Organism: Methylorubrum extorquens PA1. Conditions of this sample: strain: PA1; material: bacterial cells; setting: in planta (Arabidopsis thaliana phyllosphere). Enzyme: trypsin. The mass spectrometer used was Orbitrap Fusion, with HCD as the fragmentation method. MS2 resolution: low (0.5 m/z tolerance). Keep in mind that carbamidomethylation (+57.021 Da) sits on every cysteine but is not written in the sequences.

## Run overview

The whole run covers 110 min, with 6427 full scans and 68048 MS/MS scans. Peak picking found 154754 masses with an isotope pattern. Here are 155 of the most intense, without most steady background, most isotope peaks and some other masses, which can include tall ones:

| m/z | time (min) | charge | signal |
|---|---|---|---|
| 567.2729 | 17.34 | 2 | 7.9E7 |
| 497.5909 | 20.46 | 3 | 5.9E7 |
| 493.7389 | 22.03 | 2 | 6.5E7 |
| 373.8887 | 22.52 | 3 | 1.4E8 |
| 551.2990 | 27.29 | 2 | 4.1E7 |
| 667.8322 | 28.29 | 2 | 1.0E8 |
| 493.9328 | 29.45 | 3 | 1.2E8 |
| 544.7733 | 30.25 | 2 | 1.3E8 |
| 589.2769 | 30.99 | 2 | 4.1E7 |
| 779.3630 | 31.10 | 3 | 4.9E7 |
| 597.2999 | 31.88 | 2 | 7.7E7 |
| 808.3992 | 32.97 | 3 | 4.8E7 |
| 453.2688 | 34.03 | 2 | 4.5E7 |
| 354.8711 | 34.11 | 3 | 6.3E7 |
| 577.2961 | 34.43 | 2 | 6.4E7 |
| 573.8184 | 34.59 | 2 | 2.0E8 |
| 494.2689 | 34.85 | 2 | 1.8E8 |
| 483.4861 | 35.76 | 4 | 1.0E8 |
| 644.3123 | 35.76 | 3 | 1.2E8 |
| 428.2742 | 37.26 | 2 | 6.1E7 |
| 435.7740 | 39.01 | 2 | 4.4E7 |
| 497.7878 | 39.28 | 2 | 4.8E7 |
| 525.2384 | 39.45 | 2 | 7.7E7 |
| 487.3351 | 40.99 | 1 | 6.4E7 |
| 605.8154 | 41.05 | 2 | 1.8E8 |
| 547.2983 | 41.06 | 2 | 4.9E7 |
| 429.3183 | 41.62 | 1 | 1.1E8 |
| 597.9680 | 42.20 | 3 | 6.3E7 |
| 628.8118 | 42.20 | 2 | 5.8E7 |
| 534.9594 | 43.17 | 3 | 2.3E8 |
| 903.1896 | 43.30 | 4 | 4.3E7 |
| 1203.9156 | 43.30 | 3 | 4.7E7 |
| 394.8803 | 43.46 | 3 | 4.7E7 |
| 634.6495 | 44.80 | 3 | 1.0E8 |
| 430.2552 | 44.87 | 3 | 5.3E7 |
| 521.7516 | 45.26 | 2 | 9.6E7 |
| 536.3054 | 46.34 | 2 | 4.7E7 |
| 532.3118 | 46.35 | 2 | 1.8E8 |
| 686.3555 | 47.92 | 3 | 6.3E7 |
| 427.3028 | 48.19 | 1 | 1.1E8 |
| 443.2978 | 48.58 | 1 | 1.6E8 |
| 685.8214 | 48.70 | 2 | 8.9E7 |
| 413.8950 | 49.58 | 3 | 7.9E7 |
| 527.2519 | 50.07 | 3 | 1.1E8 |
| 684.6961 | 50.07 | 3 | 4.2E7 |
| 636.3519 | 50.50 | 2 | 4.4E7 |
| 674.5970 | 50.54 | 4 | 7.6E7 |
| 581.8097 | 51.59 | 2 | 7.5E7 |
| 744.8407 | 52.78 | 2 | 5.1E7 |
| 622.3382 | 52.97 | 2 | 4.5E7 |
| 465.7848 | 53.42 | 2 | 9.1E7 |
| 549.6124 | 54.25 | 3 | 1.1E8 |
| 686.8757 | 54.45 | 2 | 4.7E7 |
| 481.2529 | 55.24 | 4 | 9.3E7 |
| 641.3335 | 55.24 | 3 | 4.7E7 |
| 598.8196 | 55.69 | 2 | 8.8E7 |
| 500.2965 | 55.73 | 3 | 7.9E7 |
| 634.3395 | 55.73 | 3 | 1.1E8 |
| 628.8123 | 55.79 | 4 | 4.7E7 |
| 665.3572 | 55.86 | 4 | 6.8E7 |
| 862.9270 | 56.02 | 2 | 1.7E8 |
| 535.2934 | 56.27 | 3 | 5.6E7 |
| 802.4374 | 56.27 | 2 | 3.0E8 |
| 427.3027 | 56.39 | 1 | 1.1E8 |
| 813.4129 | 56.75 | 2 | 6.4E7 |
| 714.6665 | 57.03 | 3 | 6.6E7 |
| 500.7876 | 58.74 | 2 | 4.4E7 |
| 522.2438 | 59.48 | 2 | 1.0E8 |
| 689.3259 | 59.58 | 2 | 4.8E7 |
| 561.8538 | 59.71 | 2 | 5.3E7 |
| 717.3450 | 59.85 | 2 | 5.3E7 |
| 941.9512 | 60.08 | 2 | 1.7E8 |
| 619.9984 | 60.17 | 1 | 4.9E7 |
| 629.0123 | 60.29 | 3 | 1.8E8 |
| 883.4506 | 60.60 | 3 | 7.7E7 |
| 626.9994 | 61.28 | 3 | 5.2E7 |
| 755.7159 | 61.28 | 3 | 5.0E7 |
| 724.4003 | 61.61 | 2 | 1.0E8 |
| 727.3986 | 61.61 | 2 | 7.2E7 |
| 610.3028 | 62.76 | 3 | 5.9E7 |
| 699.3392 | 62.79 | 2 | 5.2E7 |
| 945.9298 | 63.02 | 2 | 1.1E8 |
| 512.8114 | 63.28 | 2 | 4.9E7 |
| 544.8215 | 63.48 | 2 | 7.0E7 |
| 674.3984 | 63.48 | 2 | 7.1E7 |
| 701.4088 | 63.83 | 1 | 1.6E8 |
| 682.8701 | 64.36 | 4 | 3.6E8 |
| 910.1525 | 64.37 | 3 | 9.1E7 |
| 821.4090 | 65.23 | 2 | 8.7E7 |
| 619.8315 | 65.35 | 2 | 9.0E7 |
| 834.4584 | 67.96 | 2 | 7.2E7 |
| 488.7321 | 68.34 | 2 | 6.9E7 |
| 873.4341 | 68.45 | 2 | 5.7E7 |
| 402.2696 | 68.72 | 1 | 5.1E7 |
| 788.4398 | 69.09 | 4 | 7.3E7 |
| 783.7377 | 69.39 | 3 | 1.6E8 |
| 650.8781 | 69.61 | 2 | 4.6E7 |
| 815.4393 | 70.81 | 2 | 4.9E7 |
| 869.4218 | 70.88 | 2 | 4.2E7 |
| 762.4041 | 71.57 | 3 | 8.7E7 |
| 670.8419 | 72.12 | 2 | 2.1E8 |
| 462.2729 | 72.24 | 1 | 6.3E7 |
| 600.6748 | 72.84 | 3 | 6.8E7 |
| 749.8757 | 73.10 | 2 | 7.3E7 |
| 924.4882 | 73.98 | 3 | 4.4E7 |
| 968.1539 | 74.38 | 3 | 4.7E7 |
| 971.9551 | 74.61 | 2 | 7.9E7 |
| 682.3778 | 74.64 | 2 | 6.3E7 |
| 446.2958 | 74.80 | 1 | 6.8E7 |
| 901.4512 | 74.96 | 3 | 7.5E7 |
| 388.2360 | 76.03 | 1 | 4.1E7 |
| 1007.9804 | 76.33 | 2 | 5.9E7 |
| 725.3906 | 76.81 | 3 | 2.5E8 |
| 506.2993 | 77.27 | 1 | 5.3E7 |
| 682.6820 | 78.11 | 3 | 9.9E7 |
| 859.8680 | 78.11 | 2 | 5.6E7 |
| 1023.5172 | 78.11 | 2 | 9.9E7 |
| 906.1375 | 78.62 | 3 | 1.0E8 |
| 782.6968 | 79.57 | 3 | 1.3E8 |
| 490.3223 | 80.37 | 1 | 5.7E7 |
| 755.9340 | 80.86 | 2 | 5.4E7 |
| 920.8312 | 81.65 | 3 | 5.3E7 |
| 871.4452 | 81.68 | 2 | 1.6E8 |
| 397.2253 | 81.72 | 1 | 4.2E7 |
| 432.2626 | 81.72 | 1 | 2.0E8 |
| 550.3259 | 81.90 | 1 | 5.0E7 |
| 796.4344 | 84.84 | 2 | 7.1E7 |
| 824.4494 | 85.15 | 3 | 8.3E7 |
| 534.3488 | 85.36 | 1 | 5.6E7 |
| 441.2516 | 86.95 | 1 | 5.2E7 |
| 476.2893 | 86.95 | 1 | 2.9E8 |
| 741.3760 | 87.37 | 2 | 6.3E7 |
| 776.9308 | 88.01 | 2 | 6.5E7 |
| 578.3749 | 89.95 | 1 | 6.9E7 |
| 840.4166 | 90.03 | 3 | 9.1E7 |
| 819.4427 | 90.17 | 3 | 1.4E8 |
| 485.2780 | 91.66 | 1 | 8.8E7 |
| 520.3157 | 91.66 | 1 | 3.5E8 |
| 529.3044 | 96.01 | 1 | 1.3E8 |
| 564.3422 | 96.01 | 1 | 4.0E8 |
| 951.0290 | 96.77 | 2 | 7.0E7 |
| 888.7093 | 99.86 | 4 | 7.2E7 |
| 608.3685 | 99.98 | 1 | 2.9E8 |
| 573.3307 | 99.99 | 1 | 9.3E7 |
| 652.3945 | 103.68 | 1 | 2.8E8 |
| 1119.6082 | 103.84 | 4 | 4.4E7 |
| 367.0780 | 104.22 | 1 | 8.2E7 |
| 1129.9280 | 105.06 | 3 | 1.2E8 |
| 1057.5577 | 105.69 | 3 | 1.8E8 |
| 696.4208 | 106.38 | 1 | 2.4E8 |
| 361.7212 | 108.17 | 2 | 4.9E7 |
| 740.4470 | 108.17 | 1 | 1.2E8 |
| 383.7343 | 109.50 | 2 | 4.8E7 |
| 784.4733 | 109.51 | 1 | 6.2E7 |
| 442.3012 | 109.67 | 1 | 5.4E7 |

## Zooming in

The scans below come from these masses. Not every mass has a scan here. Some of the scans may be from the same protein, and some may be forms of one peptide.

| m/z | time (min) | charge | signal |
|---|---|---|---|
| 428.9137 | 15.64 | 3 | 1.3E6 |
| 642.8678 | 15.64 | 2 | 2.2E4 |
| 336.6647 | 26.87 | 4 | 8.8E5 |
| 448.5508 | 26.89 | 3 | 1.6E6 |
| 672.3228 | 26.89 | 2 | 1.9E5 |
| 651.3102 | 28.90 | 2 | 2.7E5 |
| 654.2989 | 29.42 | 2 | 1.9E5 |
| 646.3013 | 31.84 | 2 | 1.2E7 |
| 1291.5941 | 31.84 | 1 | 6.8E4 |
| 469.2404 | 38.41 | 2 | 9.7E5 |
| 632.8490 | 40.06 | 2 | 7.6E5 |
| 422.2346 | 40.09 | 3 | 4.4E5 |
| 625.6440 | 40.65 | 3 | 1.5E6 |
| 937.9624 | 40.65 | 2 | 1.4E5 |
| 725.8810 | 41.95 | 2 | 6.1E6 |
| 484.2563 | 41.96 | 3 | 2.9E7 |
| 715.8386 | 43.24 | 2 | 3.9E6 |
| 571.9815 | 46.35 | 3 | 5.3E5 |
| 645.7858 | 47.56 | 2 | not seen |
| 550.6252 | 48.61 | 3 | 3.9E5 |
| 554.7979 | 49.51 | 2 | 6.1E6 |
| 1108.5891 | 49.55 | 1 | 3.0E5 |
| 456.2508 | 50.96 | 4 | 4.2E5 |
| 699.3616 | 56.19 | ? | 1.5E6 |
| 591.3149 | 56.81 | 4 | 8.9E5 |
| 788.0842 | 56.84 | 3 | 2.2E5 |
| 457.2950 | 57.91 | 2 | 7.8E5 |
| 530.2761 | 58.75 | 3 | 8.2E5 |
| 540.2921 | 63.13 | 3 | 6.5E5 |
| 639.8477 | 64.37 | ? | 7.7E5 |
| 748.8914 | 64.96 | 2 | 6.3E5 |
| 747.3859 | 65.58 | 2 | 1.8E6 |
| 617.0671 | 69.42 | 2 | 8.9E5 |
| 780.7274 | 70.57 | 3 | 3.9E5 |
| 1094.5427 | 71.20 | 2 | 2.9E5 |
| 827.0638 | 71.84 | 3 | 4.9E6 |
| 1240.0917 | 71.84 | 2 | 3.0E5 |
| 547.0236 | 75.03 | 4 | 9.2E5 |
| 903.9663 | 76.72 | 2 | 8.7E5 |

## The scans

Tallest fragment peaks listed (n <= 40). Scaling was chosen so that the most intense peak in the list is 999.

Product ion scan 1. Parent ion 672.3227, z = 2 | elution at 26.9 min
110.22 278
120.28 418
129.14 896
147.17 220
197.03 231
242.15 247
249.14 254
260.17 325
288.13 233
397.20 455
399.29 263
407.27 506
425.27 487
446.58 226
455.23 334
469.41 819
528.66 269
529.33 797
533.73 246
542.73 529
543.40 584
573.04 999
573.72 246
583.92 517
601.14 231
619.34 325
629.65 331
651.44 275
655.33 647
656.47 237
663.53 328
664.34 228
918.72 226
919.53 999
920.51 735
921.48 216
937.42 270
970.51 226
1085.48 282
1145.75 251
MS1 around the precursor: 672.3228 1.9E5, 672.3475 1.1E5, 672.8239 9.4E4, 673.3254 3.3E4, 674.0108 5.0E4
Peptide call: GTEHPDYHFIK
Match confidence: confident, 99%
From: 50S ribosomal protein L31 (rpmE, A0A1S1P7M3, Methylorubrum extorquens)
Assignments: 147.17 (y1+), 407.27 (y3+), 919.53 (y7+), 528.66 (y8++), 288.13 (b3+), 425.27 (b4+), 937.42 (b8+), 469.41 (b8++), 542.73 (b9++), 129.14 (y1-H2O+), 242.15 (y2-H2O+), 397.20 (a4+), 260.17 (a3+ or y2+), 663.53 (precursor-H2O++), 110.22 (immonium H), 120.28 (immonium F), 920.51 (y7+ isotope)

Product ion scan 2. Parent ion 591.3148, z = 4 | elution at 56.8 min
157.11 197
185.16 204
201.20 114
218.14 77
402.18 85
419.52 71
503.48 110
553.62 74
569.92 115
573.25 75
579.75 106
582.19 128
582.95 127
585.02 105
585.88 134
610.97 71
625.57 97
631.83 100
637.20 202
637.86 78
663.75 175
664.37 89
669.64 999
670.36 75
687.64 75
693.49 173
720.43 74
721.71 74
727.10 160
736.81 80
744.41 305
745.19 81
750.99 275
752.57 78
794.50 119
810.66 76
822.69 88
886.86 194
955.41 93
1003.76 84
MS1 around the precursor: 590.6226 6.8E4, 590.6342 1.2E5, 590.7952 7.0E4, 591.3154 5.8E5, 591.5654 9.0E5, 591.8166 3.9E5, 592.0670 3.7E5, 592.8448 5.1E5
Peptide call: LATAPHQGDRLDVEDLQTALAK
Match confidence: confident, 99%
From: RNA polymerase sigma factor (ecfG, A0A1S1P3C6, Methylorubrum extorquens)
Assignments: 218.14 (y2+), 402.18 (y4+), 503.48 (y5+), 744.41 (y7+), 736.81 (y13++), 822.69 (y15++), 886.86 (y16++), 955.41 (y17++), 637.20 (y17+++), 1003.76 (y18++), 669.64 (y18+++), 185.16 (b2+), 752.57 (b14++), 201.20 (y2-NH3+), 573.25 (b6-H2O+), 157.11 (a2+)

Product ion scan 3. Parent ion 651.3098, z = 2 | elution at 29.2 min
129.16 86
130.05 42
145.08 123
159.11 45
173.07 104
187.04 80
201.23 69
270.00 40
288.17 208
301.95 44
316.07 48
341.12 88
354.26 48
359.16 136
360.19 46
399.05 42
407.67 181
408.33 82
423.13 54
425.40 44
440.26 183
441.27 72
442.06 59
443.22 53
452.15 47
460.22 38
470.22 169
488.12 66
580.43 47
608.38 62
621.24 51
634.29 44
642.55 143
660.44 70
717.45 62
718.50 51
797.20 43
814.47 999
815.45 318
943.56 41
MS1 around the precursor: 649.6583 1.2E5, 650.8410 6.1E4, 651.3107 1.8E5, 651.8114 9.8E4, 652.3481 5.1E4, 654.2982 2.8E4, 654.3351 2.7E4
Peptide call: TADAEPGGYPPRA
Match confidence: confident, 99%
From: Uncharacterized protein (Mchl_0865, B7L1Z3, Methylorubrum extorquens)
Assignments: 440.26 (y4+), 660.44 (y6+), 717.45 (y7+), 814.47 (y8+), 407.67 (y8++), 943.56 (y9+), 173.07 (b2+), 288.17 (b3+), 359.16 (b4+), 488.12 (b5+), 341.12 (b4-H2O+), 470.22 (b5-H2O+), 145.08 (a2+), 460.22 (a5+), 642.55 (precursor-H2O++), 360.19 (b4+ isotope), 441.27 (y4+ isotope), 815.45 (y8+ isotope)

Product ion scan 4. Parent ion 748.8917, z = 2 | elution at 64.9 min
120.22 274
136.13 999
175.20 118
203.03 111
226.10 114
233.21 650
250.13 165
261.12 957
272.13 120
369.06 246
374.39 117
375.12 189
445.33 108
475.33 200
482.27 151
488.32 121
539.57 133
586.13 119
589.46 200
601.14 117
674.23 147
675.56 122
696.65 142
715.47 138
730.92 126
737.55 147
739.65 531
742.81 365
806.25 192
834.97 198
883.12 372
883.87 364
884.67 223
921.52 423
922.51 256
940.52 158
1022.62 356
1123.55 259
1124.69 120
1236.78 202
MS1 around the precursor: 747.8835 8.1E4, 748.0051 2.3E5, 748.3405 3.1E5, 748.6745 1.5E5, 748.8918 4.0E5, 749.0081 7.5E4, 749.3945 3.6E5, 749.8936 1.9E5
Peptide call: IFLTTGDPIYSNR
Match confidence: confident, 99%
From: Urea carboxylase-associated family protein (KEC54_13990, A0A2N9ARR7, Methylorubrum extorquens)
Assignments: 175.20 (y1+), 921.52 (y8+), 1022.62 (y9+), 1123.55 (y10+), 1236.78 (y11+), 261.12 (b2+), 374.39 (b3+), 475.33 (b4+), 272.13 (y2-NH3+), 940.52 (b9-H2O+), 233.21 (a2+), 739.65 (precursor-H2O++), 120.22 (immonium F), 136.13 (immonium Y), 922.51 (y8+ isotope), 1124.69 (y10+ isotope)

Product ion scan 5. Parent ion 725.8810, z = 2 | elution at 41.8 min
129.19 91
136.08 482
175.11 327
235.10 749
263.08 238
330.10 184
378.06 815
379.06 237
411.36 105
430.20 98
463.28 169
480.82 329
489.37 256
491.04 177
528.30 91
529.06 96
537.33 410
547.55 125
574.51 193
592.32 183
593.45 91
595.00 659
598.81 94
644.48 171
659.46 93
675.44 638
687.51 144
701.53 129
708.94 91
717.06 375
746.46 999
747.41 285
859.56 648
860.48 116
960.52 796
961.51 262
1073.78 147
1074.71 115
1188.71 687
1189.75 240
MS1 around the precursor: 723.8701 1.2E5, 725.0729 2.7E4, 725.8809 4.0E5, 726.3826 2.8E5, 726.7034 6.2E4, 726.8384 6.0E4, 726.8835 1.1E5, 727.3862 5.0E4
Peptide call: YVDLTIAGEKADR
Match confidence: confident, 99%
From: Uncharacterized protein (TK0001_3013, A0A2N9AQH5, Methylorubrum extorquens)
Assignments: 175.11 (y1+), 489.37 (y4+), 675.44 (y6+), 746.46 (y7+), 859.56 (y8+), 430.20 (y8++), 960.52 (y9+), 480.82 (y9++), 1073.78 (y10+), 537.33 (y10++), 1188.71 (y11+), 595.00 (y11++), 644.48 (y12++), 263.08 (b2+), 378.06 (b3+), 491.04 (b4+), 592.32 (b5+), 528.30 (y10-H2O++), 574.51 (b5-H2O+), 687.51 (b6-H2O+), 235.10 (a2+), 463.28 (a4+), 717.06 (precursor-H2O++), 379.06 (b3+ isotope), 593.45 (b5+ isotope), 747.41 (y7+ isotope), 860.48 (y8+ isotope), 961.51 (y9+ isotope), 1074.71 (y10+ isotope), 1189.75 (y11+ isotope)

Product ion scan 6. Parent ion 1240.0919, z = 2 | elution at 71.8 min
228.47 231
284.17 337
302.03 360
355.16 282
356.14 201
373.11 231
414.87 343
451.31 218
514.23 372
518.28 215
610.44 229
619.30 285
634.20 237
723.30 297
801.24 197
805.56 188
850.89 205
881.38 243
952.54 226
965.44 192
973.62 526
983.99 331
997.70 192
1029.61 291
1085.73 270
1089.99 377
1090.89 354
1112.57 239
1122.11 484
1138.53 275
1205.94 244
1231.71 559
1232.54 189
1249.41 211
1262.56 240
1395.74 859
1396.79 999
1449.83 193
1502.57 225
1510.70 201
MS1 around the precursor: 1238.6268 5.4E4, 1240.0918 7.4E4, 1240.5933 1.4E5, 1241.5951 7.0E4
Peptide call: EGDVLNLDIDPSTHPAWTGGEQK
Match confidence: probable, 90%
From: 50S ribosomal protein L31 (rpmE, A0A1S1P7M3, Methylorubrum extorquens)
Assignments: 518.28 (y5+), 619.30 (y6+), 805.56 (y7+), 973.62 (y9+), 1395.74 (y13+), 1510.70 (y14+), 1089.99 (y20++), 302.03 (b3+), 514.23 (b5+), 284.17 (b3-H2O+), 610.44 (b6-H2O+), 723.30 (b7-H2O+), 952.54 (b9-NH3+), 373.11 (a4+)

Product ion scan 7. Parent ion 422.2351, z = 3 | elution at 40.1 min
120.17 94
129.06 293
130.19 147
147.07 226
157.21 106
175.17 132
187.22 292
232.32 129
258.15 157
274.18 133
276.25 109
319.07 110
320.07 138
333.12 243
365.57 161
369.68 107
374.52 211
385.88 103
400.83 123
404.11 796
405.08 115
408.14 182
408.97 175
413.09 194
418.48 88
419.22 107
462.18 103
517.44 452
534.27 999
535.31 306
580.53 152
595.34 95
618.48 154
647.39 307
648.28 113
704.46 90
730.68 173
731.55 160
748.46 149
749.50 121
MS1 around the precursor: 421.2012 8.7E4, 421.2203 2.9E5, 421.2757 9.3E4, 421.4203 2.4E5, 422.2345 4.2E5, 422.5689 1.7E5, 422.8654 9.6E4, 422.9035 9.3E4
Peptide call: RYVDLTIAGEK
Match confidence: confident, 99%
From: Uncharacterized protein (TK0001_3013, A0A2N9AQH5, Methylorubrum extorquens)
Assignments: 147.07 (y1+), 276.25 (y2+), 333.12 (y3+), 404.11 (y4+), 517.44 (y5+), 618.48 (y6+), 320.07 (b2+), 419.22 (b3+), 534.27 (b4+), 647.39 (b5+), 748.46 (b6+), 258.15 (y2-H2O+), 129.06 (a1+ or y1-H2O+), 405.08 (y4+ isotope), 535.31 (b4+ isotope), 648.28 (b5+ isotope)

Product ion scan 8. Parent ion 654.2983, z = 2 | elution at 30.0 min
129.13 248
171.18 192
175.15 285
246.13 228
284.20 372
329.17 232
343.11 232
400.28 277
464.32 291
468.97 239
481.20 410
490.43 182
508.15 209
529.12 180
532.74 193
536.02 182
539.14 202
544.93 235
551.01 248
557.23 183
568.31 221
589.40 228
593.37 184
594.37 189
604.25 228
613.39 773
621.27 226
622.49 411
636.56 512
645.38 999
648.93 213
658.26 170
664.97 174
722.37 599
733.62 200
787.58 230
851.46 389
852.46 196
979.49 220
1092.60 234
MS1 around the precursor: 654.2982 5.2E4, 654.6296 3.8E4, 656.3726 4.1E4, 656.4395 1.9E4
Peptide call: QSLQEEEAM(ox)AR
Match confidence: confident, 99%
From: Uncharacterized protein (TK0001_3013, A0A2N9AQH5, Methylorubrum extorquens)
Assignments: 175.15 (y1+), 246.13 (y2+), 464.32 (y4+), 593.37 (y5+), 722.37 (y6+), 851.46 (y7+), 979.49 (y8+), 490.43 (y8++), 1092.60 (y9+), 329.17 (b3+), 568.31 (b5-H2O+), 645.38 (precursor-H2O++), 852.46 (y7+ isotope)

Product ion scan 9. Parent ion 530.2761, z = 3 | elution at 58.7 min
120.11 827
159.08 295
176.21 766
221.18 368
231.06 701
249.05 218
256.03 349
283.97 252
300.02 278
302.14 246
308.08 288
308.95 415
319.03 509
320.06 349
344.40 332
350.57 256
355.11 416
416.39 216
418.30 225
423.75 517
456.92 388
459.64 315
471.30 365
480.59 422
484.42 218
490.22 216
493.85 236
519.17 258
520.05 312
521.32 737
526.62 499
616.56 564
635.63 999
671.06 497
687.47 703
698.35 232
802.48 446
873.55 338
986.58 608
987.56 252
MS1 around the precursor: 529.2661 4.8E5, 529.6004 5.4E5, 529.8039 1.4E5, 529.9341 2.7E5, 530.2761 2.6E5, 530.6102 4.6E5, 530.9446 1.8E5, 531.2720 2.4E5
Peptide call: FTAPWLADAPTDRK
Match confidence: confident, 99%
From: Leucine--tRNA ligase (leuS, A0A2N9AUK5, Methylorubrum extorquens)
Assignments: 418.30 (y3+), 519.17 (y4+), 616.56 (y5+), 308.95 (y5++), 687.47 (y6+), 344.40 (y6++), 802.48 (y7+), 873.55 (y8+), 986.58 (y9+), 493.85 (y9++), 635.63 (y11++), 671.06 (y12++), 249.05 (b2+), 698.35 (b6-H2O+), 221.18 (a2+), 302.14 (b3-H2O+ or b5++), 120.11 (immonium F), 159.08 (immonium W), 987.56 (y9+ isotope)

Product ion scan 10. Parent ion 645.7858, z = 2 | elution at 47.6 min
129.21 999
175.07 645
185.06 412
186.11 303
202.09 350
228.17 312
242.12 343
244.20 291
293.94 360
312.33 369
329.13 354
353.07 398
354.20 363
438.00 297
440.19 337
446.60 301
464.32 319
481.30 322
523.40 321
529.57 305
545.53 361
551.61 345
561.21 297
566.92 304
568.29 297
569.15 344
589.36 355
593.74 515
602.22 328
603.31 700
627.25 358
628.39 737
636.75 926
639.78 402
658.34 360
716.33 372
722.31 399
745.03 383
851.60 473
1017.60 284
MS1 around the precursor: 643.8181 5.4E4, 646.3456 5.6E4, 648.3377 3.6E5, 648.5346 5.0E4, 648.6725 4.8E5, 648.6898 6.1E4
Against scan 8, the neutral mass is about 17.03 Da lighter. The peaks in common include that scan's y1+, y4+, y6+ and y7+. Moved by the same mass: scan 8's b3+ to 312.33.
Peptide call: (pyro)-QSLQEEEAM(ox)AR
Match confidence: confident, 99%
From: Uncharacterized protein (TK0001_3013, A0A2N9AQH5, Methylorubrum extorquens)
Assignments: 175.07 (y1+), 464.32 (y4+), 722.31 (y6+), 851.60 (y7+), 312.33 (b3+), 440.19 (b4+), 569.15 (b5+), 228.17 (y2-H2O+), 1017.60 (a9+), 636.75 (precursor-H2O++)

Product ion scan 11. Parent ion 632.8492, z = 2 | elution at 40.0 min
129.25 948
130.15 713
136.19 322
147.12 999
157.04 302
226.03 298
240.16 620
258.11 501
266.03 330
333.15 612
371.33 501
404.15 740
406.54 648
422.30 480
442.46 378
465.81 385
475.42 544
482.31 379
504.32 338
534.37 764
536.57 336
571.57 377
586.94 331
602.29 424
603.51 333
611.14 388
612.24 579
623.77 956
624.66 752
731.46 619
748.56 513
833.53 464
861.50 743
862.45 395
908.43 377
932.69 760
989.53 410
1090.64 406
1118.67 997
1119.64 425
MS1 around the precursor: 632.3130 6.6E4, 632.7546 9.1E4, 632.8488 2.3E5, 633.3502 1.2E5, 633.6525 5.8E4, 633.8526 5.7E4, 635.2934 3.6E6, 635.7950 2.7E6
Same neutral mass as scan 7, in a different charge state and at about the same time. The peaks in common include that scan's b4+, b6+, y1+, y3+ and y4+.
Peptide call: RYVDLTIAGEK
Match confidence: confident, 99%
From: Uncharacterized protein (TK0001_3013, A0A2N9AQH5, Methylorubrum extorquens)
Assignments: 147.12 (y1+), 333.15 (y3+), 404.15 (y4+), 731.46 (y7+), 534.37 (b4+), 748.56 (b6+), 861.50 (b7+), 932.69 (b8+), 989.53 (b9+), 1118.67 (b10+), 129.25 (a1+ or y1-H2O+), 623.77 (precursor-H2O++), 136.19 (immonium Y), 862.45 (b7+ isotope), 1119.64 (b10+ isotope)

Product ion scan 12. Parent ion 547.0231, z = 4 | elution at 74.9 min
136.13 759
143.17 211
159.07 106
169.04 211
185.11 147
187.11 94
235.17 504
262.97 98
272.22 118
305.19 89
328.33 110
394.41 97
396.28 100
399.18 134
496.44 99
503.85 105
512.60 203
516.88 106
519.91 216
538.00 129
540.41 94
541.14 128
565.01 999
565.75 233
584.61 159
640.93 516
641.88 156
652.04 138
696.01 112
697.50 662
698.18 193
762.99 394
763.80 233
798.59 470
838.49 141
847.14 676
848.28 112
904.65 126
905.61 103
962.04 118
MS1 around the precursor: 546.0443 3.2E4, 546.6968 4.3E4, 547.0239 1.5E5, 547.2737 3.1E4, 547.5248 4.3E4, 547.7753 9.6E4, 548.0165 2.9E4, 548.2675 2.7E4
Peptide call: VYDDPAMLLEHLDEVGGRR
Match confidence: confident, 99%
From: HAD family hydrolase (BK022_19245, A0A1S1NXI6, Methylorubrum extorquens)
Assignments: 519.91 (y9++), 584.61 (y10++), 640.93 (y11++), 697.50 (y12++), 762.99 (y13++), 798.59 (y14++), 847.14 (y15++), 565.01 (y15+++), 904.65 (y16++), 962.04 (y17++), 262.97 (b2+), 235.17 (a2+), 136.13 (immonium Y)

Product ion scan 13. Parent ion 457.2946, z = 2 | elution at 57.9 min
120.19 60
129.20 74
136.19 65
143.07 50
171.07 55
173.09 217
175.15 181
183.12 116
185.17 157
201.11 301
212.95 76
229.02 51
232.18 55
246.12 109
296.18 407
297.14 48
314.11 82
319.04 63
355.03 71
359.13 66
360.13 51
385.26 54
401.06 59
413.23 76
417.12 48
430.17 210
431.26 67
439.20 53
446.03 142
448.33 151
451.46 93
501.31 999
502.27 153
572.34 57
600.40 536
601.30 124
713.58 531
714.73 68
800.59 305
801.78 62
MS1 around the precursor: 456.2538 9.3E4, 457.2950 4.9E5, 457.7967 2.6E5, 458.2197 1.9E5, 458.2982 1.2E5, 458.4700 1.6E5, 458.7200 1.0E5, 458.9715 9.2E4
Peptide call: ISLVAAIAR
Match confidence: confident, 99%
From: Dihydrofolate reductase (dfrA, Q8KQF3, Methylorubrum extorquens)
Assignments: 175.15 (y1+), 246.12 (y2+), 359.13 (y3+), 430.17 (y4+), 501.31 (y5+), 600.40 (y6+), 713.58 (y7+), 800.59 (y8+), 201.11 (b2+), 314.11 (b3+), 183.12 (b2-H2O+), 296.18 (b3-H2O+), 173.09 (a2+), 385.26 (a4+), 448.33 (precursor-H2O++), 431.26 (y4+ isotope), 502.27 (y5+ isotope), 601.30 (y6+ isotope), 714.73 (y7+ isotope), 801.78 (y8+ isotope)

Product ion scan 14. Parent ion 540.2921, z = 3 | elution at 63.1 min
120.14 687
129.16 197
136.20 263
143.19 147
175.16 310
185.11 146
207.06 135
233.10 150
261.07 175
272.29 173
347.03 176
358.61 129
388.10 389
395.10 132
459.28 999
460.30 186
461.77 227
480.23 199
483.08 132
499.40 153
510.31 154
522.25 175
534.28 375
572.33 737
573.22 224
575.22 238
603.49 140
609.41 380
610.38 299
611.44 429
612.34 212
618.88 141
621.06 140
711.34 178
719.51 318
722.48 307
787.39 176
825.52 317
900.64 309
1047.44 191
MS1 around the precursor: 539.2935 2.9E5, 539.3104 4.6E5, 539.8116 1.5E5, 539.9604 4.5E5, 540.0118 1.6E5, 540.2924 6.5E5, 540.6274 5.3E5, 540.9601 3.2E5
Peptide call: YAKPDPDLFLAAAAR
Match confidence: confident, 99%
From: HAD family hydrolase (BK022_19245, A0A1S1NXI6, Methylorubrum extorquens)
Assignments: 175.16 (y1+), 388.10 (y4+), 459.28 (y5+), 572.33 (y6+), 719.51 (y7+), 575.22 (b5+), 787.39 (b7+), 900.64 (b8+), 1047.44 (b9+), 207.06 (a2+), 534.28 (precursor-H2O+++), 120.14 (immonium F), 136.20 (immonium Y), 573.22 (y6+ isotope)

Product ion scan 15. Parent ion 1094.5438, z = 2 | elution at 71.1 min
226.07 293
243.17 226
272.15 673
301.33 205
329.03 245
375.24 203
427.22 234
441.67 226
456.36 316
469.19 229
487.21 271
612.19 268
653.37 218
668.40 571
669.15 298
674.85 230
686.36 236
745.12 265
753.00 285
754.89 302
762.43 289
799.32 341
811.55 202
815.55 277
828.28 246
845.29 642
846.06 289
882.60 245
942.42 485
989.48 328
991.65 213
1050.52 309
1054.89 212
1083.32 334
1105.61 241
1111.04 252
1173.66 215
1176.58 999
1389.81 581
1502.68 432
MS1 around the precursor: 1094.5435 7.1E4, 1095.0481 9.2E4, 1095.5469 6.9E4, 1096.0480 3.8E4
Peptide call: TGSGALAQLNVAYNCPDALPR
Match confidence: confident, 99%
From: Gfo/Idh/MocA family oxidoreductase (KEC54_15105, A0AAX3WBA4, Methylorubrum extorquens)
Assignments: 272.15 (y2+), 456.36 (y4+), 668.40 (y6+), 828.28 (y7+), 942.42 (y8+), 1105.61 (y9+), 1176.58 (y10+), 1389.81 (y12+), 1502.68 (y13+), 487.21 (b6+), 686.36 (b8+), 799.32 (b9+), 1083.32 (b12+), 469.19 (b6-H2O+)

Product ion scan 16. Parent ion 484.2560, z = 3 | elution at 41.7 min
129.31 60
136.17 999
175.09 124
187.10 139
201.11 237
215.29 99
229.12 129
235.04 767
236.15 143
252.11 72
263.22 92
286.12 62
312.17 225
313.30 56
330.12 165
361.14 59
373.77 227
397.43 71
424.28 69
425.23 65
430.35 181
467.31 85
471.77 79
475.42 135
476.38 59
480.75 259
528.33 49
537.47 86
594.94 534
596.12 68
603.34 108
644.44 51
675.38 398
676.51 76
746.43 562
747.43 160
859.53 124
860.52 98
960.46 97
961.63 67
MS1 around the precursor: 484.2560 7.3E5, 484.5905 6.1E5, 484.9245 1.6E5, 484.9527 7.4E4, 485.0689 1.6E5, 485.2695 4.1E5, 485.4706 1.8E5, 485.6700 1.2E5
Same neutral mass as scan 5, in a different charge state and at about the same time. Recurring here: that scan's y7+, y8+, y8++, y9+, y9++, y10++, y11++ and y12++.
Peptide call: YVDLTIAGEKADR
Match confidence: confident, 99%
From: Uncharacterized protein (TK0001_3013, A0A2N9AQH5, Methylorubrum extorquens)
Assignments: 175.09 (y1+), 361.14 (y3+), 675.38 (y6+), 746.43 (y7+), 373.77 (y7++), 859.53 (y8+), 430.35 (y8++), 960.46 (y9+), 480.75 (y9++), 537.47 (y10++), 594.94 (y11++), 644.44 (y12++), 263.22 (b2+), 471.77 (y9-H2O++), 528.33 (y10-H2O++), 235.04 (a2+), 136.17 (immonium Y), 676.51 (y6+ isotope), 747.43 (y7+ isotope), 961.63 (y9+ isotope)

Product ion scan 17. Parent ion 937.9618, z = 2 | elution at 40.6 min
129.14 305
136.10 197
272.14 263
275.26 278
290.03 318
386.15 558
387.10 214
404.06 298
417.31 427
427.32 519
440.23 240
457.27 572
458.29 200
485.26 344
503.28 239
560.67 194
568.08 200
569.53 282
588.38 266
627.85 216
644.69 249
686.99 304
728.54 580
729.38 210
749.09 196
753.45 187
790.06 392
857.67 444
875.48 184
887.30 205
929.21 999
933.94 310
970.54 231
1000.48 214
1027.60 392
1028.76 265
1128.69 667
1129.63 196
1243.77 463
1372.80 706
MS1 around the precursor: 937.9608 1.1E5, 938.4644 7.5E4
Peptide call: ECNVEDTGLEPTIAAKK
Match confidence: confident, 99%
From: Photosystem reaction center subunit H (BK022_23265, A0A1S1P1D8, Methylorubrum extorquens)
Assignments: 275.26 (y2+), 417.31 (y4+), 728.54 (y7+), 857.67 (y8+), 970.54 (y9+), 1027.60 (y10+), 1128.69 (y11+), 1243.77 (y12+), 1372.80 (y13+), 686.99 (y13++), 290.03 (b2+), 404.06 (b3+), 503.28 (b4+), 129.14 (y1-H2O+), 272.14 (b2-H2O+), 386.15 (b3-H2O+), 485.26 (b4-H2O+), 887.30 (b8-H2O+), 1000.48 (b9-H2O+), 929.21 (precursor-H2O++), 1028.76 (y10+ isotope), 1129.63 (y11+ isotope)

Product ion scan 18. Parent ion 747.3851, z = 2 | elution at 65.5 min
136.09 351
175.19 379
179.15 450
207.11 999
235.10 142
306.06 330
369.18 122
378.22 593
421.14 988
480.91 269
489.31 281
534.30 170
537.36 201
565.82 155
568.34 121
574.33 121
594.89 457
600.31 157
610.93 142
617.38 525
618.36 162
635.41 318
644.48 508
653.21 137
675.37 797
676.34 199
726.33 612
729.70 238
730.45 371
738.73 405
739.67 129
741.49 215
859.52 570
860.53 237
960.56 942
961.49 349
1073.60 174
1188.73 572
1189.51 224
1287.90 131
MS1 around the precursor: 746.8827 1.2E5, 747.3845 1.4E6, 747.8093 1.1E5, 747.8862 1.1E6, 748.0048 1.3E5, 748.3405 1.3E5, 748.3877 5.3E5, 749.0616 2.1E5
Compared with scan 5, the neutral mass is about 43.01 Da heavier. The peaks in common include scan 5's y8+, y9+, y9++, y10+, y10++, y11+, y11++ and y12++. Moved by the same mass: scan 5's b2+ to 306.06, b3+ to 421.14, b4+ to 534.30, b5+ to 635.41.
Peptide call: (carb)-YVDLTIAGEKADR
Match confidence: probable, 90%
From: Uncharacterized protein (TK0001_3013, A0A2N9AQH5, Methylorubrum extorquens)
Assignments: 175.19 (y1+), 489.31 (y4+), 618.36 (y5+), 675.37 (y6+), 859.52 (y8+), 960.56 (y9+), 480.91 (y9++), 1073.60 (y10+), 537.36 (y10++), 1188.73 (y11+), 594.89 (y11++), 1287.90 (y12+), 644.48 (y12++), 207.11 (b1+), 306.06 (b2+), 421.14 (b3+), 534.30 (b4+), 635.41 (b5+), 600.31 (y5-H2O+), 617.38 (b5-H2O+), 730.45 (b6-H2O+), 179.15 (a1+), 738.73 (precursor-H2O++), 136.09 (immonium Y), 676.34 (y6+ isotope), 860.53 (y8+ isotope), 961.49 (y9+ isotope)

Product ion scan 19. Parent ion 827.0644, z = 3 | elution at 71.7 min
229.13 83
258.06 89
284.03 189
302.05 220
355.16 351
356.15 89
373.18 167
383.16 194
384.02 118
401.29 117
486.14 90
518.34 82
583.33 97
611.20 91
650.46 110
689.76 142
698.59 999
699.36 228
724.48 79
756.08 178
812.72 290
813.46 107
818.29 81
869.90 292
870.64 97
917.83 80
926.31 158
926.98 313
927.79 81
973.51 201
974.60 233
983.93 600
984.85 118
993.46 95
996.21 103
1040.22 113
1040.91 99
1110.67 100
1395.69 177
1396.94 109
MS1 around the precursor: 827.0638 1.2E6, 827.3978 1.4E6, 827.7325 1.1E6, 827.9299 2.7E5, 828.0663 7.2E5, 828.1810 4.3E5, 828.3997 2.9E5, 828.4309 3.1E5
Same neutral mass as scan 6, at another charge and at about the same time. The peaks in common include scan 6's b3+, y5+, y9+ and y13+.
Peptide call: EGDVLNLDIDPSTHPAWTGGEQK
Match confidence: confident, 99%
From: 50S ribosomal protein L31 (rpmE, A0A1S1P7M3, Methylorubrum extorquens)
Assignments: 518.34 (y5+), 973.51 (y9+), 1110.67 (y10+), 1395.69 (y13+), 698.59 (y13++), 756.08 (y14++), 812.72 (y15++), 869.90 (y16++), 926.31 (y17++), 983.93 (y18++), 1040.22 (y19++), 302.05 (b3+), 401.29 (b4+), 974.60 (y18-H2O++), 284.03 (b3-H2O+), 383.16 (b4-H2O+), 611.20 (b6-NH3+), 724.48 (b7-NH3+), 373.18 (a4+)

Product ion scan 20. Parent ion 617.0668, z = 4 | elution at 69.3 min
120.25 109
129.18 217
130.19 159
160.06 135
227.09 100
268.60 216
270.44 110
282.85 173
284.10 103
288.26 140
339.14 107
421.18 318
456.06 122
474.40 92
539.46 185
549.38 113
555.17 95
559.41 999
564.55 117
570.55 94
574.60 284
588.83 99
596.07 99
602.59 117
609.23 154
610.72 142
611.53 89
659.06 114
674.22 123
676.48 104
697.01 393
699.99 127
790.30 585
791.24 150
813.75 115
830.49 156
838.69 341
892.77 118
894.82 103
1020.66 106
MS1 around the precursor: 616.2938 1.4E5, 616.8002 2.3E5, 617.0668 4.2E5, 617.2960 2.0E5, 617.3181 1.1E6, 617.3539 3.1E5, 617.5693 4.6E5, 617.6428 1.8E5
Peptide call: unidentified

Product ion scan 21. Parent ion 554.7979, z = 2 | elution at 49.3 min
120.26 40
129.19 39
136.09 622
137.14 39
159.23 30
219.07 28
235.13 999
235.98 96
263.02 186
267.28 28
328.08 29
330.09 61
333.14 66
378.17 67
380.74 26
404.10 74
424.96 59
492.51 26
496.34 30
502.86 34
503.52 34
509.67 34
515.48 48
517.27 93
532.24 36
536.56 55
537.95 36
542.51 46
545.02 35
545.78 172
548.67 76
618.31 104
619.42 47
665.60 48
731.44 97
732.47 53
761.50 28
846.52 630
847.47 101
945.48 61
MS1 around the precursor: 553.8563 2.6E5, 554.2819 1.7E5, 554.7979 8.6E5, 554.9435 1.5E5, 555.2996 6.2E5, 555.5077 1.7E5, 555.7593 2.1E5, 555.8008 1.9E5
Compared with scan 7, the neutral mass is about 156.10 Da lighter. Shared peaks include that scan's y3+, y4+, y5+ and y6+. Shifted by that mass: that scan's b3+ to 263.02 (b2+ here), b4+ to 378.17 (b3+ here).
Peptide call: YVDLTIAGEK
Match confidence: confident, 99%
From: Uncharacterized protein (TK0001_3013, A0A2N9AQH5, Methylorubrum extorquens)
Assignments: 333.14 (y3+), 404.10 (y4+), 517.27 (y5+), 618.31 (y6+), 731.44 (y7+), 846.52 (y8+), 945.48 (y9+), 263.02 (b2+), 378.17 (b3+), 235.13 (a2+), 545.78 (precursor-H2O++), 619.42 (y6+ isotope), 732.47 (y7+ isotope), 847.47 (y8+ isotope)

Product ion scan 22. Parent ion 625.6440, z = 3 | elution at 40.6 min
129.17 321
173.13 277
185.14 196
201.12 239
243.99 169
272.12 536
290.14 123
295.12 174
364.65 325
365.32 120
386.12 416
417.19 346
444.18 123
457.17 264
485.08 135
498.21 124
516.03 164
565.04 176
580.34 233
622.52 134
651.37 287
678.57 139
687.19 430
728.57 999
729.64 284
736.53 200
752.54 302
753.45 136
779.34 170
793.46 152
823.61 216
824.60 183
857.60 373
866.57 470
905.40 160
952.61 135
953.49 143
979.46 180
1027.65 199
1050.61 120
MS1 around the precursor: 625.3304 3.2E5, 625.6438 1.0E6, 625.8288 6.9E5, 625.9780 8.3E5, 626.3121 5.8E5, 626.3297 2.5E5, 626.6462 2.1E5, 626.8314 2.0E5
The same neutral mass as scan 17, in a different charge state and at about the same time. Recurring here: that scan's b2+, y4+, y7+, y8+, y10+ and y13++.
Peptide call: ECNVEDTGLEPTIAAKK
Match confidence: confident, 99%
From: Photosystem reaction center subunit H (BK022_23265, A0A1S1P1D8, Methylorubrum extorquens)
Assignments: 417.19 (y4+), 728.57 (y7+), 364.65 (y7++), 857.60 (y8+), 1027.65 (y10+), 565.04 (y11++), 622.52 (y12++), 687.19 (y13++), 736.53 (y14++), 793.46 (y15++), 290.14 (b2+), 905.40 (b8+), 129.17 (y1-H2O+), 272.12 (b2-H2O+), 386.12 (b3-H2O+), 444.18 (b8-H2O++), 729.64 (y7+ isotope)

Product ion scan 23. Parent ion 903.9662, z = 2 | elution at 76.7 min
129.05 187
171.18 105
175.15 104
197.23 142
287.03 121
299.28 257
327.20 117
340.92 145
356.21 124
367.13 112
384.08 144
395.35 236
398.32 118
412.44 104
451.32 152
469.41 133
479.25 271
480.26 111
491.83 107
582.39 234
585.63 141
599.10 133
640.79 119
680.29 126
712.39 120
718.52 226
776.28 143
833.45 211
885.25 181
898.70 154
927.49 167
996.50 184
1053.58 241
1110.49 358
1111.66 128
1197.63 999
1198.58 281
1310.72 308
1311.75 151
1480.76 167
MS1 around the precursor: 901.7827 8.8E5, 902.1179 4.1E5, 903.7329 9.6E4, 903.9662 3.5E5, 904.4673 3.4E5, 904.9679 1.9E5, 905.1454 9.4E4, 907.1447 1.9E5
Peptide call: GLGVGLLSGGYGTEELER
Match confidence: confident, 99%
From: HAD family hydrolase (BK022_19245, A0A1S1NXI6, Methylorubrum extorquens)
Assignments: 175.15 (y1+), 776.28 (y6+), 833.45 (y7+), 996.50 (y8+), 1053.58 (y9+), 1110.49 (y10+), 1197.63 (y11+), 1310.72 (y12+), 712.39 (y13++), 1480.76 (y14+), 171.18 (b2+), 327.20 (b4+), 384.08 (b5+), 287.03 (y2-NH3+), 479.25 (b6-H2O+), 299.28 (a4+), 356.21 (a5+), 469.41 (a6+), 582.39 (a7+), 480.26 (b6-H2O+ isotope), 1111.66 (y10+ isotope), 1198.58 (y11+ isotope), 1311.75 (y12+ isotope)

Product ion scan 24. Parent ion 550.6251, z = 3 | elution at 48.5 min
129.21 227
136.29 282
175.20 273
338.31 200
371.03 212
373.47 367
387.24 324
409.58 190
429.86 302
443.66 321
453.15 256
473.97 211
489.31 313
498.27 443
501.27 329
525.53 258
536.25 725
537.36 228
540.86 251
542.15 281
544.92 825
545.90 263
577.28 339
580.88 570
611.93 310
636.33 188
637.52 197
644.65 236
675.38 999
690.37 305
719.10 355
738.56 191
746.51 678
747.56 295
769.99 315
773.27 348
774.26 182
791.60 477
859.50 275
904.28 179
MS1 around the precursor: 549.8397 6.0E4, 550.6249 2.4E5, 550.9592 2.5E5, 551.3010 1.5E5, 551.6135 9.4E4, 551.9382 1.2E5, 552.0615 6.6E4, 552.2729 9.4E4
Relative to scan 18, this peptide measures about 156.10 Da heavier. Recurring here: that scan's y1+, y4+, y6+, y8+ and y12++. Moved by the same mass: scan 18's b3+ to 577.28 (b4+ here), b4+ to 690.37 (b5+ here).
Peptide call: (carb)-RYVDLTIAGEKADR
Match confidence: possible, 55%
From: Uncharacterized protein (TK0001_3013, A0A2N9AQH5, Methylorubrum extorquens), if the peptide is right
Assignments: 175.20 (y1+), 489.31 (y4+), 675.38 (y6+), 338.31 (y6++), 746.51 (y7+), 859.50 (y8+), 644.65 (y12++), 577.28 (b4+), 690.37 (b5+), 453.15 (b7++), 738.56 (b13++), 544.92 (precursor-H2O+++), 747.56 (y7+ isotope)

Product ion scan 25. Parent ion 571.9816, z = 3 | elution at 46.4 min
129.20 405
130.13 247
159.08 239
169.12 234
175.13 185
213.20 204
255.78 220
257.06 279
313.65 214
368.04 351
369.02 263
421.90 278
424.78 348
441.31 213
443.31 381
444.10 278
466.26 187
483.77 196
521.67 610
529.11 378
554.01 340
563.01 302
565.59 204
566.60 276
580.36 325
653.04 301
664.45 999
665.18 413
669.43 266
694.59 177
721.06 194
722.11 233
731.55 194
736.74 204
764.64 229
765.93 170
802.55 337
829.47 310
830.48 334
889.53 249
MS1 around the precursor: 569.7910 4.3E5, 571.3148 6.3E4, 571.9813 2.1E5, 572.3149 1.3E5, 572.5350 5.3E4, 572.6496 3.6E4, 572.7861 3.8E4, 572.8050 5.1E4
Peptide call: WSLPAAQASAGQSALKK
Match confidence: confident, 99%
From: Ergothioneine biosynthesis protein EgtB (egtB, A0AAX3WA06, Methylorubrum extorquens)
Assignments: 731.55 (y7+), 802.55 (y8+), 889.53 (y9+), 580.36 (y12++), 664.45 (y14++), 443.31 (y14+++), 721.06 (y15++), 764.64 (y16++), 441.31 (y4-H2O+), 466.26 (b4-H2O+), 159.08 (immonium W)

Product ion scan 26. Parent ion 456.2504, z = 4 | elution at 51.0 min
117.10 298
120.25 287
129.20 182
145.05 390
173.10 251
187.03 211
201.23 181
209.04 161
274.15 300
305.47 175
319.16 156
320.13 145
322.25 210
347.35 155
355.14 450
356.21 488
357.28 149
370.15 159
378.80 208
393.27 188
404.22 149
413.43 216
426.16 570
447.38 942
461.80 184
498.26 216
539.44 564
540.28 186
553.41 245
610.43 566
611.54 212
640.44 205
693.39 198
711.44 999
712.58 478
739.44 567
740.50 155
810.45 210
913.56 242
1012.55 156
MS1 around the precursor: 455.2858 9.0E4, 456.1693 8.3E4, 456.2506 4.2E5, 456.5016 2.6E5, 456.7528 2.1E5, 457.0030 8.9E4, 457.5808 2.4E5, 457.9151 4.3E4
Peptide call: SGEPLRADSVVTAIAHAK
Match confidence: confident, 99%
From: Phosphoglucosamine mutase (glmM, A9W9G7, Methylorubrum extorquens)
Assignments: 355.14 (y3+), 426.16 (y4+), 539.44 (y5+), 610.43 (y6+), 810.45 (y8+), 447.38 (y13+++), 145.05 (b2+), 274.15 (b3+), 640.44 (b6+), 913.56 (b9+), 1012.55 (b10+), 129.20 (y1-H2O+), 201.23 (y2-NH3+), 117.10 (a2+), 356.21 (b7++ or y7++), 693.39 (b7-H2O+ or y7-H2O+), 711.44 (y7+ or b7+), 540.28 (y5+ isotope), 611.54 (y6+ isotope)

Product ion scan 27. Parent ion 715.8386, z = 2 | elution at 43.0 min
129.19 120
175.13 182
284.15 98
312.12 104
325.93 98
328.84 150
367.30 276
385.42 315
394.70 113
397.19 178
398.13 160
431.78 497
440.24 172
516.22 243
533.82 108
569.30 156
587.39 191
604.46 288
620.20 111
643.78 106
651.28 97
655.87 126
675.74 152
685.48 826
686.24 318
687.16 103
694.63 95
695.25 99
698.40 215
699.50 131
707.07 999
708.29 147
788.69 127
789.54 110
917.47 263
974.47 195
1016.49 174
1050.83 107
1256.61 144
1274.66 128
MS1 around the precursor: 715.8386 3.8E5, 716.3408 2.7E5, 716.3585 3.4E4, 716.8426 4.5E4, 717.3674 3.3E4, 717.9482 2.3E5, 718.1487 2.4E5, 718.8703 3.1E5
Compared with scan 10, this peptide measures about 140.11 Da heavier. Recurring here: scan 10's b3+, b4+, b5+ and y1+. Shifted by that mass: scan 10's y4+ to 604.46 (y5+ here).
Peptide call: (pyro)-QSLQEEEAMARR
Match confidence: confident, 99%
From: Uncharacterized protein (TK0001_3013, A0A2N9AQH5, Methylorubrum extorquens)
Assignments: 175.13 (y1+), 604.46 (y5+), 367.30 (y6++), 431.78 (y7++), 312.12 (b3+), 440.24 (b4+), 569.30 (b5+), 698.40 (b6+), 1256.61 (b11+), 516.22 (y4-NH3+), 587.39 (y5-NH3+), 974.47 (y8-NH3+), 284.15 (a3+), 707.07 (precursor-H2O++)

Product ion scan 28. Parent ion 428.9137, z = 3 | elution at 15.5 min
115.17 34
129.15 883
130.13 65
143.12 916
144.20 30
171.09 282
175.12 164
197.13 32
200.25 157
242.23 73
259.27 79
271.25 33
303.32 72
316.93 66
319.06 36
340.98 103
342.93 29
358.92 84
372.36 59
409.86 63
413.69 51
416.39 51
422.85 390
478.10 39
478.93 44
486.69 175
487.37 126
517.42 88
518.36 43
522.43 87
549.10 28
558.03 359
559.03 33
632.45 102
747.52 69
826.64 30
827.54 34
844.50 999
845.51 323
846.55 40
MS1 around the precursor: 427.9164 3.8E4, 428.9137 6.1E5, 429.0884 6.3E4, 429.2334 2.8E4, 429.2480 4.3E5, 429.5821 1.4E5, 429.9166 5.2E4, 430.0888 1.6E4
Peptide call: GLAAKPDDTIKR
Match confidence: confident, 99%
From: Photosystem reaction center subunit H (BK022_23265, A0A1S1P1D8, Methylorubrum extorquens)
Assignments: 175.12 (y1+), 303.32 (y2+), 416.39 (y3+), 517.42 (y4+), 259.27 (y4++), 632.45 (y5+), 316.93 (y5++), 747.52 (y6+), 844.50 (y7+), 422.85 (y7++), 486.69 (y8++), 522.43 (y9++), 558.03 (y10++), 171.09 (b2+), 242.23 (b3+), 143.12 (a2+), 845.51 (y7+ isotope)

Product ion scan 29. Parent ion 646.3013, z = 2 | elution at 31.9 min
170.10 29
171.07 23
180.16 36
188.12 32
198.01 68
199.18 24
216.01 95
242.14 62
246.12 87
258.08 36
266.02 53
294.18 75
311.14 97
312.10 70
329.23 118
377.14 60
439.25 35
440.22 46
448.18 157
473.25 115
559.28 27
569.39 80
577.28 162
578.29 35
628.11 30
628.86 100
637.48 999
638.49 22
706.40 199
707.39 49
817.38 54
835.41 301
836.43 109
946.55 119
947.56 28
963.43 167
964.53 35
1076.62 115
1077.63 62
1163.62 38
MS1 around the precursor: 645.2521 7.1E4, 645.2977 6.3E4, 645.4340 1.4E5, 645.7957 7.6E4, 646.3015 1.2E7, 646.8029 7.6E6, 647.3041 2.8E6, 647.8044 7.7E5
Relative to scan 8, the neutral mass is about 15.99 Da lighter. Shared peaks include scan 8's b3+ and y2+. Shifted by that mass: that scan's y4+ to 448.18, y5+ to 577.28, y6+ to 706.40, y7+ to 835.41, y8+ to 963.43.
Peptide call: QSLQEEEAMAR
Match confidence: confident, 99%
From: Uncharacterized protein (TK0001_3013, A0A2N9AQH5, Methylorubrum extorquens)
Assignments: 246.12 (y2+), 377.14 (y3+), 448.18 (y4+), 577.28 (y5+), 706.40 (y6+), 835.41 (y7+), 963.43 (y8+), 1076.62 (y9+), 1163.62 (y10+), 216.01 (b2+), 329.23 (b3+), 559.28 (y5-H2O+), 817.38 (y7-H2O+), 946.55 (y8-NH3+), 473.25 (y8-H2O++), 198.01 (b2-H2O+), 311.14 (b3-H2O+), 439.25 (b4-H2O+), 440.22 (b4-NH3+), 569.39 (b5-NH3+), 188.12 (a2+), 637.48 (precursor-H2O++), 578.29 (y5+ isotope), 707.39 (y6+ isotope), 836.43 (y7+ isotope), 947.56 (y8-NH3+ isotope), 964.53 (y8+ isotope), 1077.63 (y9+ isotope)

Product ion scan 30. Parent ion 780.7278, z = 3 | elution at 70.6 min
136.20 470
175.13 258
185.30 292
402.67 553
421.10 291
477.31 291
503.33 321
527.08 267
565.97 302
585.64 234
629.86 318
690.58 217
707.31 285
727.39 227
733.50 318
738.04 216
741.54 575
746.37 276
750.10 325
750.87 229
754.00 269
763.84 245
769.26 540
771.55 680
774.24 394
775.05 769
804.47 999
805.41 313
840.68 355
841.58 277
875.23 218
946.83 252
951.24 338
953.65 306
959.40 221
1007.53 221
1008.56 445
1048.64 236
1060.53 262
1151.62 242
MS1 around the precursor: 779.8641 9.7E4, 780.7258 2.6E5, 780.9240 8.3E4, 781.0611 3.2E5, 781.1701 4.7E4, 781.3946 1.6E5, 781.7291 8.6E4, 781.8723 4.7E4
Peptide call: TLRDAAIVLESYGFPDECKR
Match confidence: confident, 99%
From: Photosystem reaction center subunit H (BK022_23265, A0A1S1P1D8, Methylorubrum extorquens)
Assignments: 175.13 (y1+), 707.31 (y5+), 804.47 (y6+), 1008.56 (y8+), 629.86 (y10++), 741.54 (b7+), 840.68 (b8+), 421.10 (b8++), 953.65 (b9+), 477.31 (b9++), 585.64 (b11++), 769.26 (b14++), 875.23 (b16++), 775.05 (precursor-H2O+++), 136.20 (immonium Y), 805.41 (y6+ isotope)

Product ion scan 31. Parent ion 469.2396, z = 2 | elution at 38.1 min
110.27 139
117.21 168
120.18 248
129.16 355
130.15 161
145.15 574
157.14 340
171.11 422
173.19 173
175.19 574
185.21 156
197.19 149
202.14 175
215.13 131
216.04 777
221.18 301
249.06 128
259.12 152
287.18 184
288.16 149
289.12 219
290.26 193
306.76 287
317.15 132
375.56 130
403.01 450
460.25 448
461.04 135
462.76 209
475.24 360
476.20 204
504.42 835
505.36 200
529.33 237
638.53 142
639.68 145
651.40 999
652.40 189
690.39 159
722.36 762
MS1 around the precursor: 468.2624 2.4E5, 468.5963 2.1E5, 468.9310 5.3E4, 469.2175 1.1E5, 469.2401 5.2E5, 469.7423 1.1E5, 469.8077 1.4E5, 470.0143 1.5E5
Peptide call: SGAAFTLDR
Match confidence: confident, 99%
From: Urea carboxylase-associated family protein (KEC54_13990, A0A2N9ARR7, Methylorubrum extorquens)
Assignments: 175.19 (y1+), 403.01 (y3+), 504.42 (y4+), 651.40 (y5+), 722.36 (y6+), 145.15 (b2+), 216.04 (b3+), 287.18 (b4+), 157.14 (y1-H2O+), 117.21 (a2+), 460.25 (precursor-H2O++), 120.18 (immonium F), 505.36 (y4+ isotope), 652.40 (y5+ isotope)

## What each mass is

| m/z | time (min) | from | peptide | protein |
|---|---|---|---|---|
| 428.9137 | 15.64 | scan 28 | GLAAKPDDTIKR | Photosystem reaction center subunit H (A0A1S1P1D8) |
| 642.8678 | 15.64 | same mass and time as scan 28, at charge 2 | GLAAKPDDTIKR | Photosystem reaction center subunit H (A0A1S1P1D8) |
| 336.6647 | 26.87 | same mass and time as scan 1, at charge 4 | GTEHPDYHFIK | rpmE |
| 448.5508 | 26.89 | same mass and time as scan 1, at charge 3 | GTEHPDYHFIK | rpmE |
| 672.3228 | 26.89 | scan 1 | GTEHPDYHFIK | rpmE |
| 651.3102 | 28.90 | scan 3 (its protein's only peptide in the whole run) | TADAEPGGYPPRA | Uncharacterized protein (B7L1Z3) (rests on one peptide) |
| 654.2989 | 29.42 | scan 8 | QSLQEEEAM(ox)AR | Uncharacterized protein (A0A2N9AQH5) |
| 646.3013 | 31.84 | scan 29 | QSLQEEEAMAR | Uncharacterized protein (A0A2N9AQH5) |
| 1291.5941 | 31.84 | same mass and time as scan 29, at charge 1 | QSLQEEEAMAR | Uncharacterized protein (A0A2N9AQH5) |
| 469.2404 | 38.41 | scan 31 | SGAAFTLDR | Urea carboxylase-associated family protein (A0A2N9ARR7) |
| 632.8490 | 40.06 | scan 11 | RYVDLTIAGEK | Uncharacterized protein (A0A2N9AQH5) |
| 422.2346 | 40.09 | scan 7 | RYVDLTIAGEK | Uncharacterized protein (A0A2N9AQH5) |
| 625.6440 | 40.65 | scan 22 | ECNVEDTGLEPTIAAKK | Photosystem reaction center subunit H (A0A1S1P1D8) |
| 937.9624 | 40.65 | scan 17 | ECNVEDTGLEPTIAAKK | Photosystem reaction center subunit H (A0A1S1P1D8) |
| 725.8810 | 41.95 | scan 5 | YVDLTIAGEKADR | Uncharacterized protein (A0A2N9AQH5) |
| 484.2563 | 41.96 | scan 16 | YVDLTIAGEKADR | Uncharacterized protein (A0A2N9AQH5) |
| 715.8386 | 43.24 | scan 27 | (pyro)-QSLQEEEAMARR | Uncharacterized protein (A0A2N9AQH5) |
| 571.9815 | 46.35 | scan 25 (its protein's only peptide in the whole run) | WSLPAAQASAGQSALKK | egtB (rests on one peptide) |
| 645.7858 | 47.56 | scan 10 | (pyro)-QSLQEEEAM(ox)AR | Uncharacterized protein (A0A2N9AQH5) |
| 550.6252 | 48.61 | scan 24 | (carb)-RYVDLTIAGEKADR (uncertain) | Uncharacterized protein (A0A2N9AQH5), if the peptide is right |
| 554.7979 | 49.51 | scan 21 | YVDLTIAGEK | Uncharacterized protein (A0A2N9AQH5) |
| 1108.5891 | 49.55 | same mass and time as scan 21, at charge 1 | YVDLTIAGEK | Uncharacterized protein (A0A2N9AQH5) |
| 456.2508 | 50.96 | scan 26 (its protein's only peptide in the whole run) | SGEPLRADSVVTAIAHAK | glmM (rests on one peptide) |
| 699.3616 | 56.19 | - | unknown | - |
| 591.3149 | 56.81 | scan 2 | LATAPHQGDRLDVEDLQTALAK | ecfG |
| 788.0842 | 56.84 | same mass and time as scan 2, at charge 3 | LATAPHQGDRLDVEDLQTALAK | ecfG |
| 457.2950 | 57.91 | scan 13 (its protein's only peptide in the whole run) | ISLVAAIAR | dfrA (rests on one peptide) |
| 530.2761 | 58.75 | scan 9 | FTAPWLADAPTDRK | leuS |
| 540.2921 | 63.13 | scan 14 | YAKPDPDLFLAAAAR | HAD family hydrolase (A0A1S1NXI6) |
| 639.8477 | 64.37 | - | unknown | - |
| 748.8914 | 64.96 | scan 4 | IFLTTGDPIYSNR | Urea carboxylase-associated family protein (A0A2N9ARR7) |
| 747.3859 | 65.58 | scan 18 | (carb)-YVDLTIAGEKADR | Uncharacterized protein (A0A2N9AQH5) |
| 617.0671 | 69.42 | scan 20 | unknown | - |
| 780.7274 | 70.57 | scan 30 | TLRDAAIVLESYGFPDECKR | Photosystem reaction center subunit H (A0A1S1P1D8) |
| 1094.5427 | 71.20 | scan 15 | TGSGALAQLNVAYNCPDALPR | Gfo/Idh/MocA family oxidoreductase (A0AAX3WBA4) |
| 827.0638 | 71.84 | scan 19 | EGDVLNLDIDPSTHPAWTGGEQK | rpmE |
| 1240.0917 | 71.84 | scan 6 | EGDVLNLDIDPSTHPAWTGGEQK | rpmE |
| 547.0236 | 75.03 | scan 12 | VYDDPAMLLEHLDEVGGRR | HAD family hydrolase (A0A1S1NXI6) |
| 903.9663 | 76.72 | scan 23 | GLGVGLLSGGYGTEELER | HAD family hydrolase (A0A1S1NXI6) |

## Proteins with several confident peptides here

- Scans 1, 6 and 19: 2 peptides of 50S ribosomal protein L31 (rpmE, A0A1S1P7M3, Methylorubrum extorquens). These scans cover residues 11-21 and 39-61 of its 84 residues.
- Scans 4 and 31: 2 peptides of Urea carboxylase-associated family protein (KEC54_13990, A0A2N9ARR7, Methylorubrum extorquens). These scans cover residues 13-21 and 62-74 of its 198 residues.
- Scans 5, 7, 8, 10, 11, 16, 18, 21, 27 and 29: 5 peptides of Uncharacterized protein (TK0001_3013, A0A2N9AQH5, Methylorubrum extorquens). These scans cover residues 134-145 and 156-169 of its 169 residues. Scan 24 may belong here too.
- Scans 12, 14 and 23: 3 peptides of HAD family hydrolase (BK022_19245, A0A1S1NXI6, Methylorubrum extorquens). These scans cover residues 143-157, 183-200 and 206-224 of its 224 residues.
- Scans 17, 22, 28 and 30: 3 peptides of Photosystem reaction center subunit H (BK022_23265, A0A1S1P1D8, Methylorubrum extorquens). These scans cover residues 21-37, 53-72 and 79-90 of its 119 residues.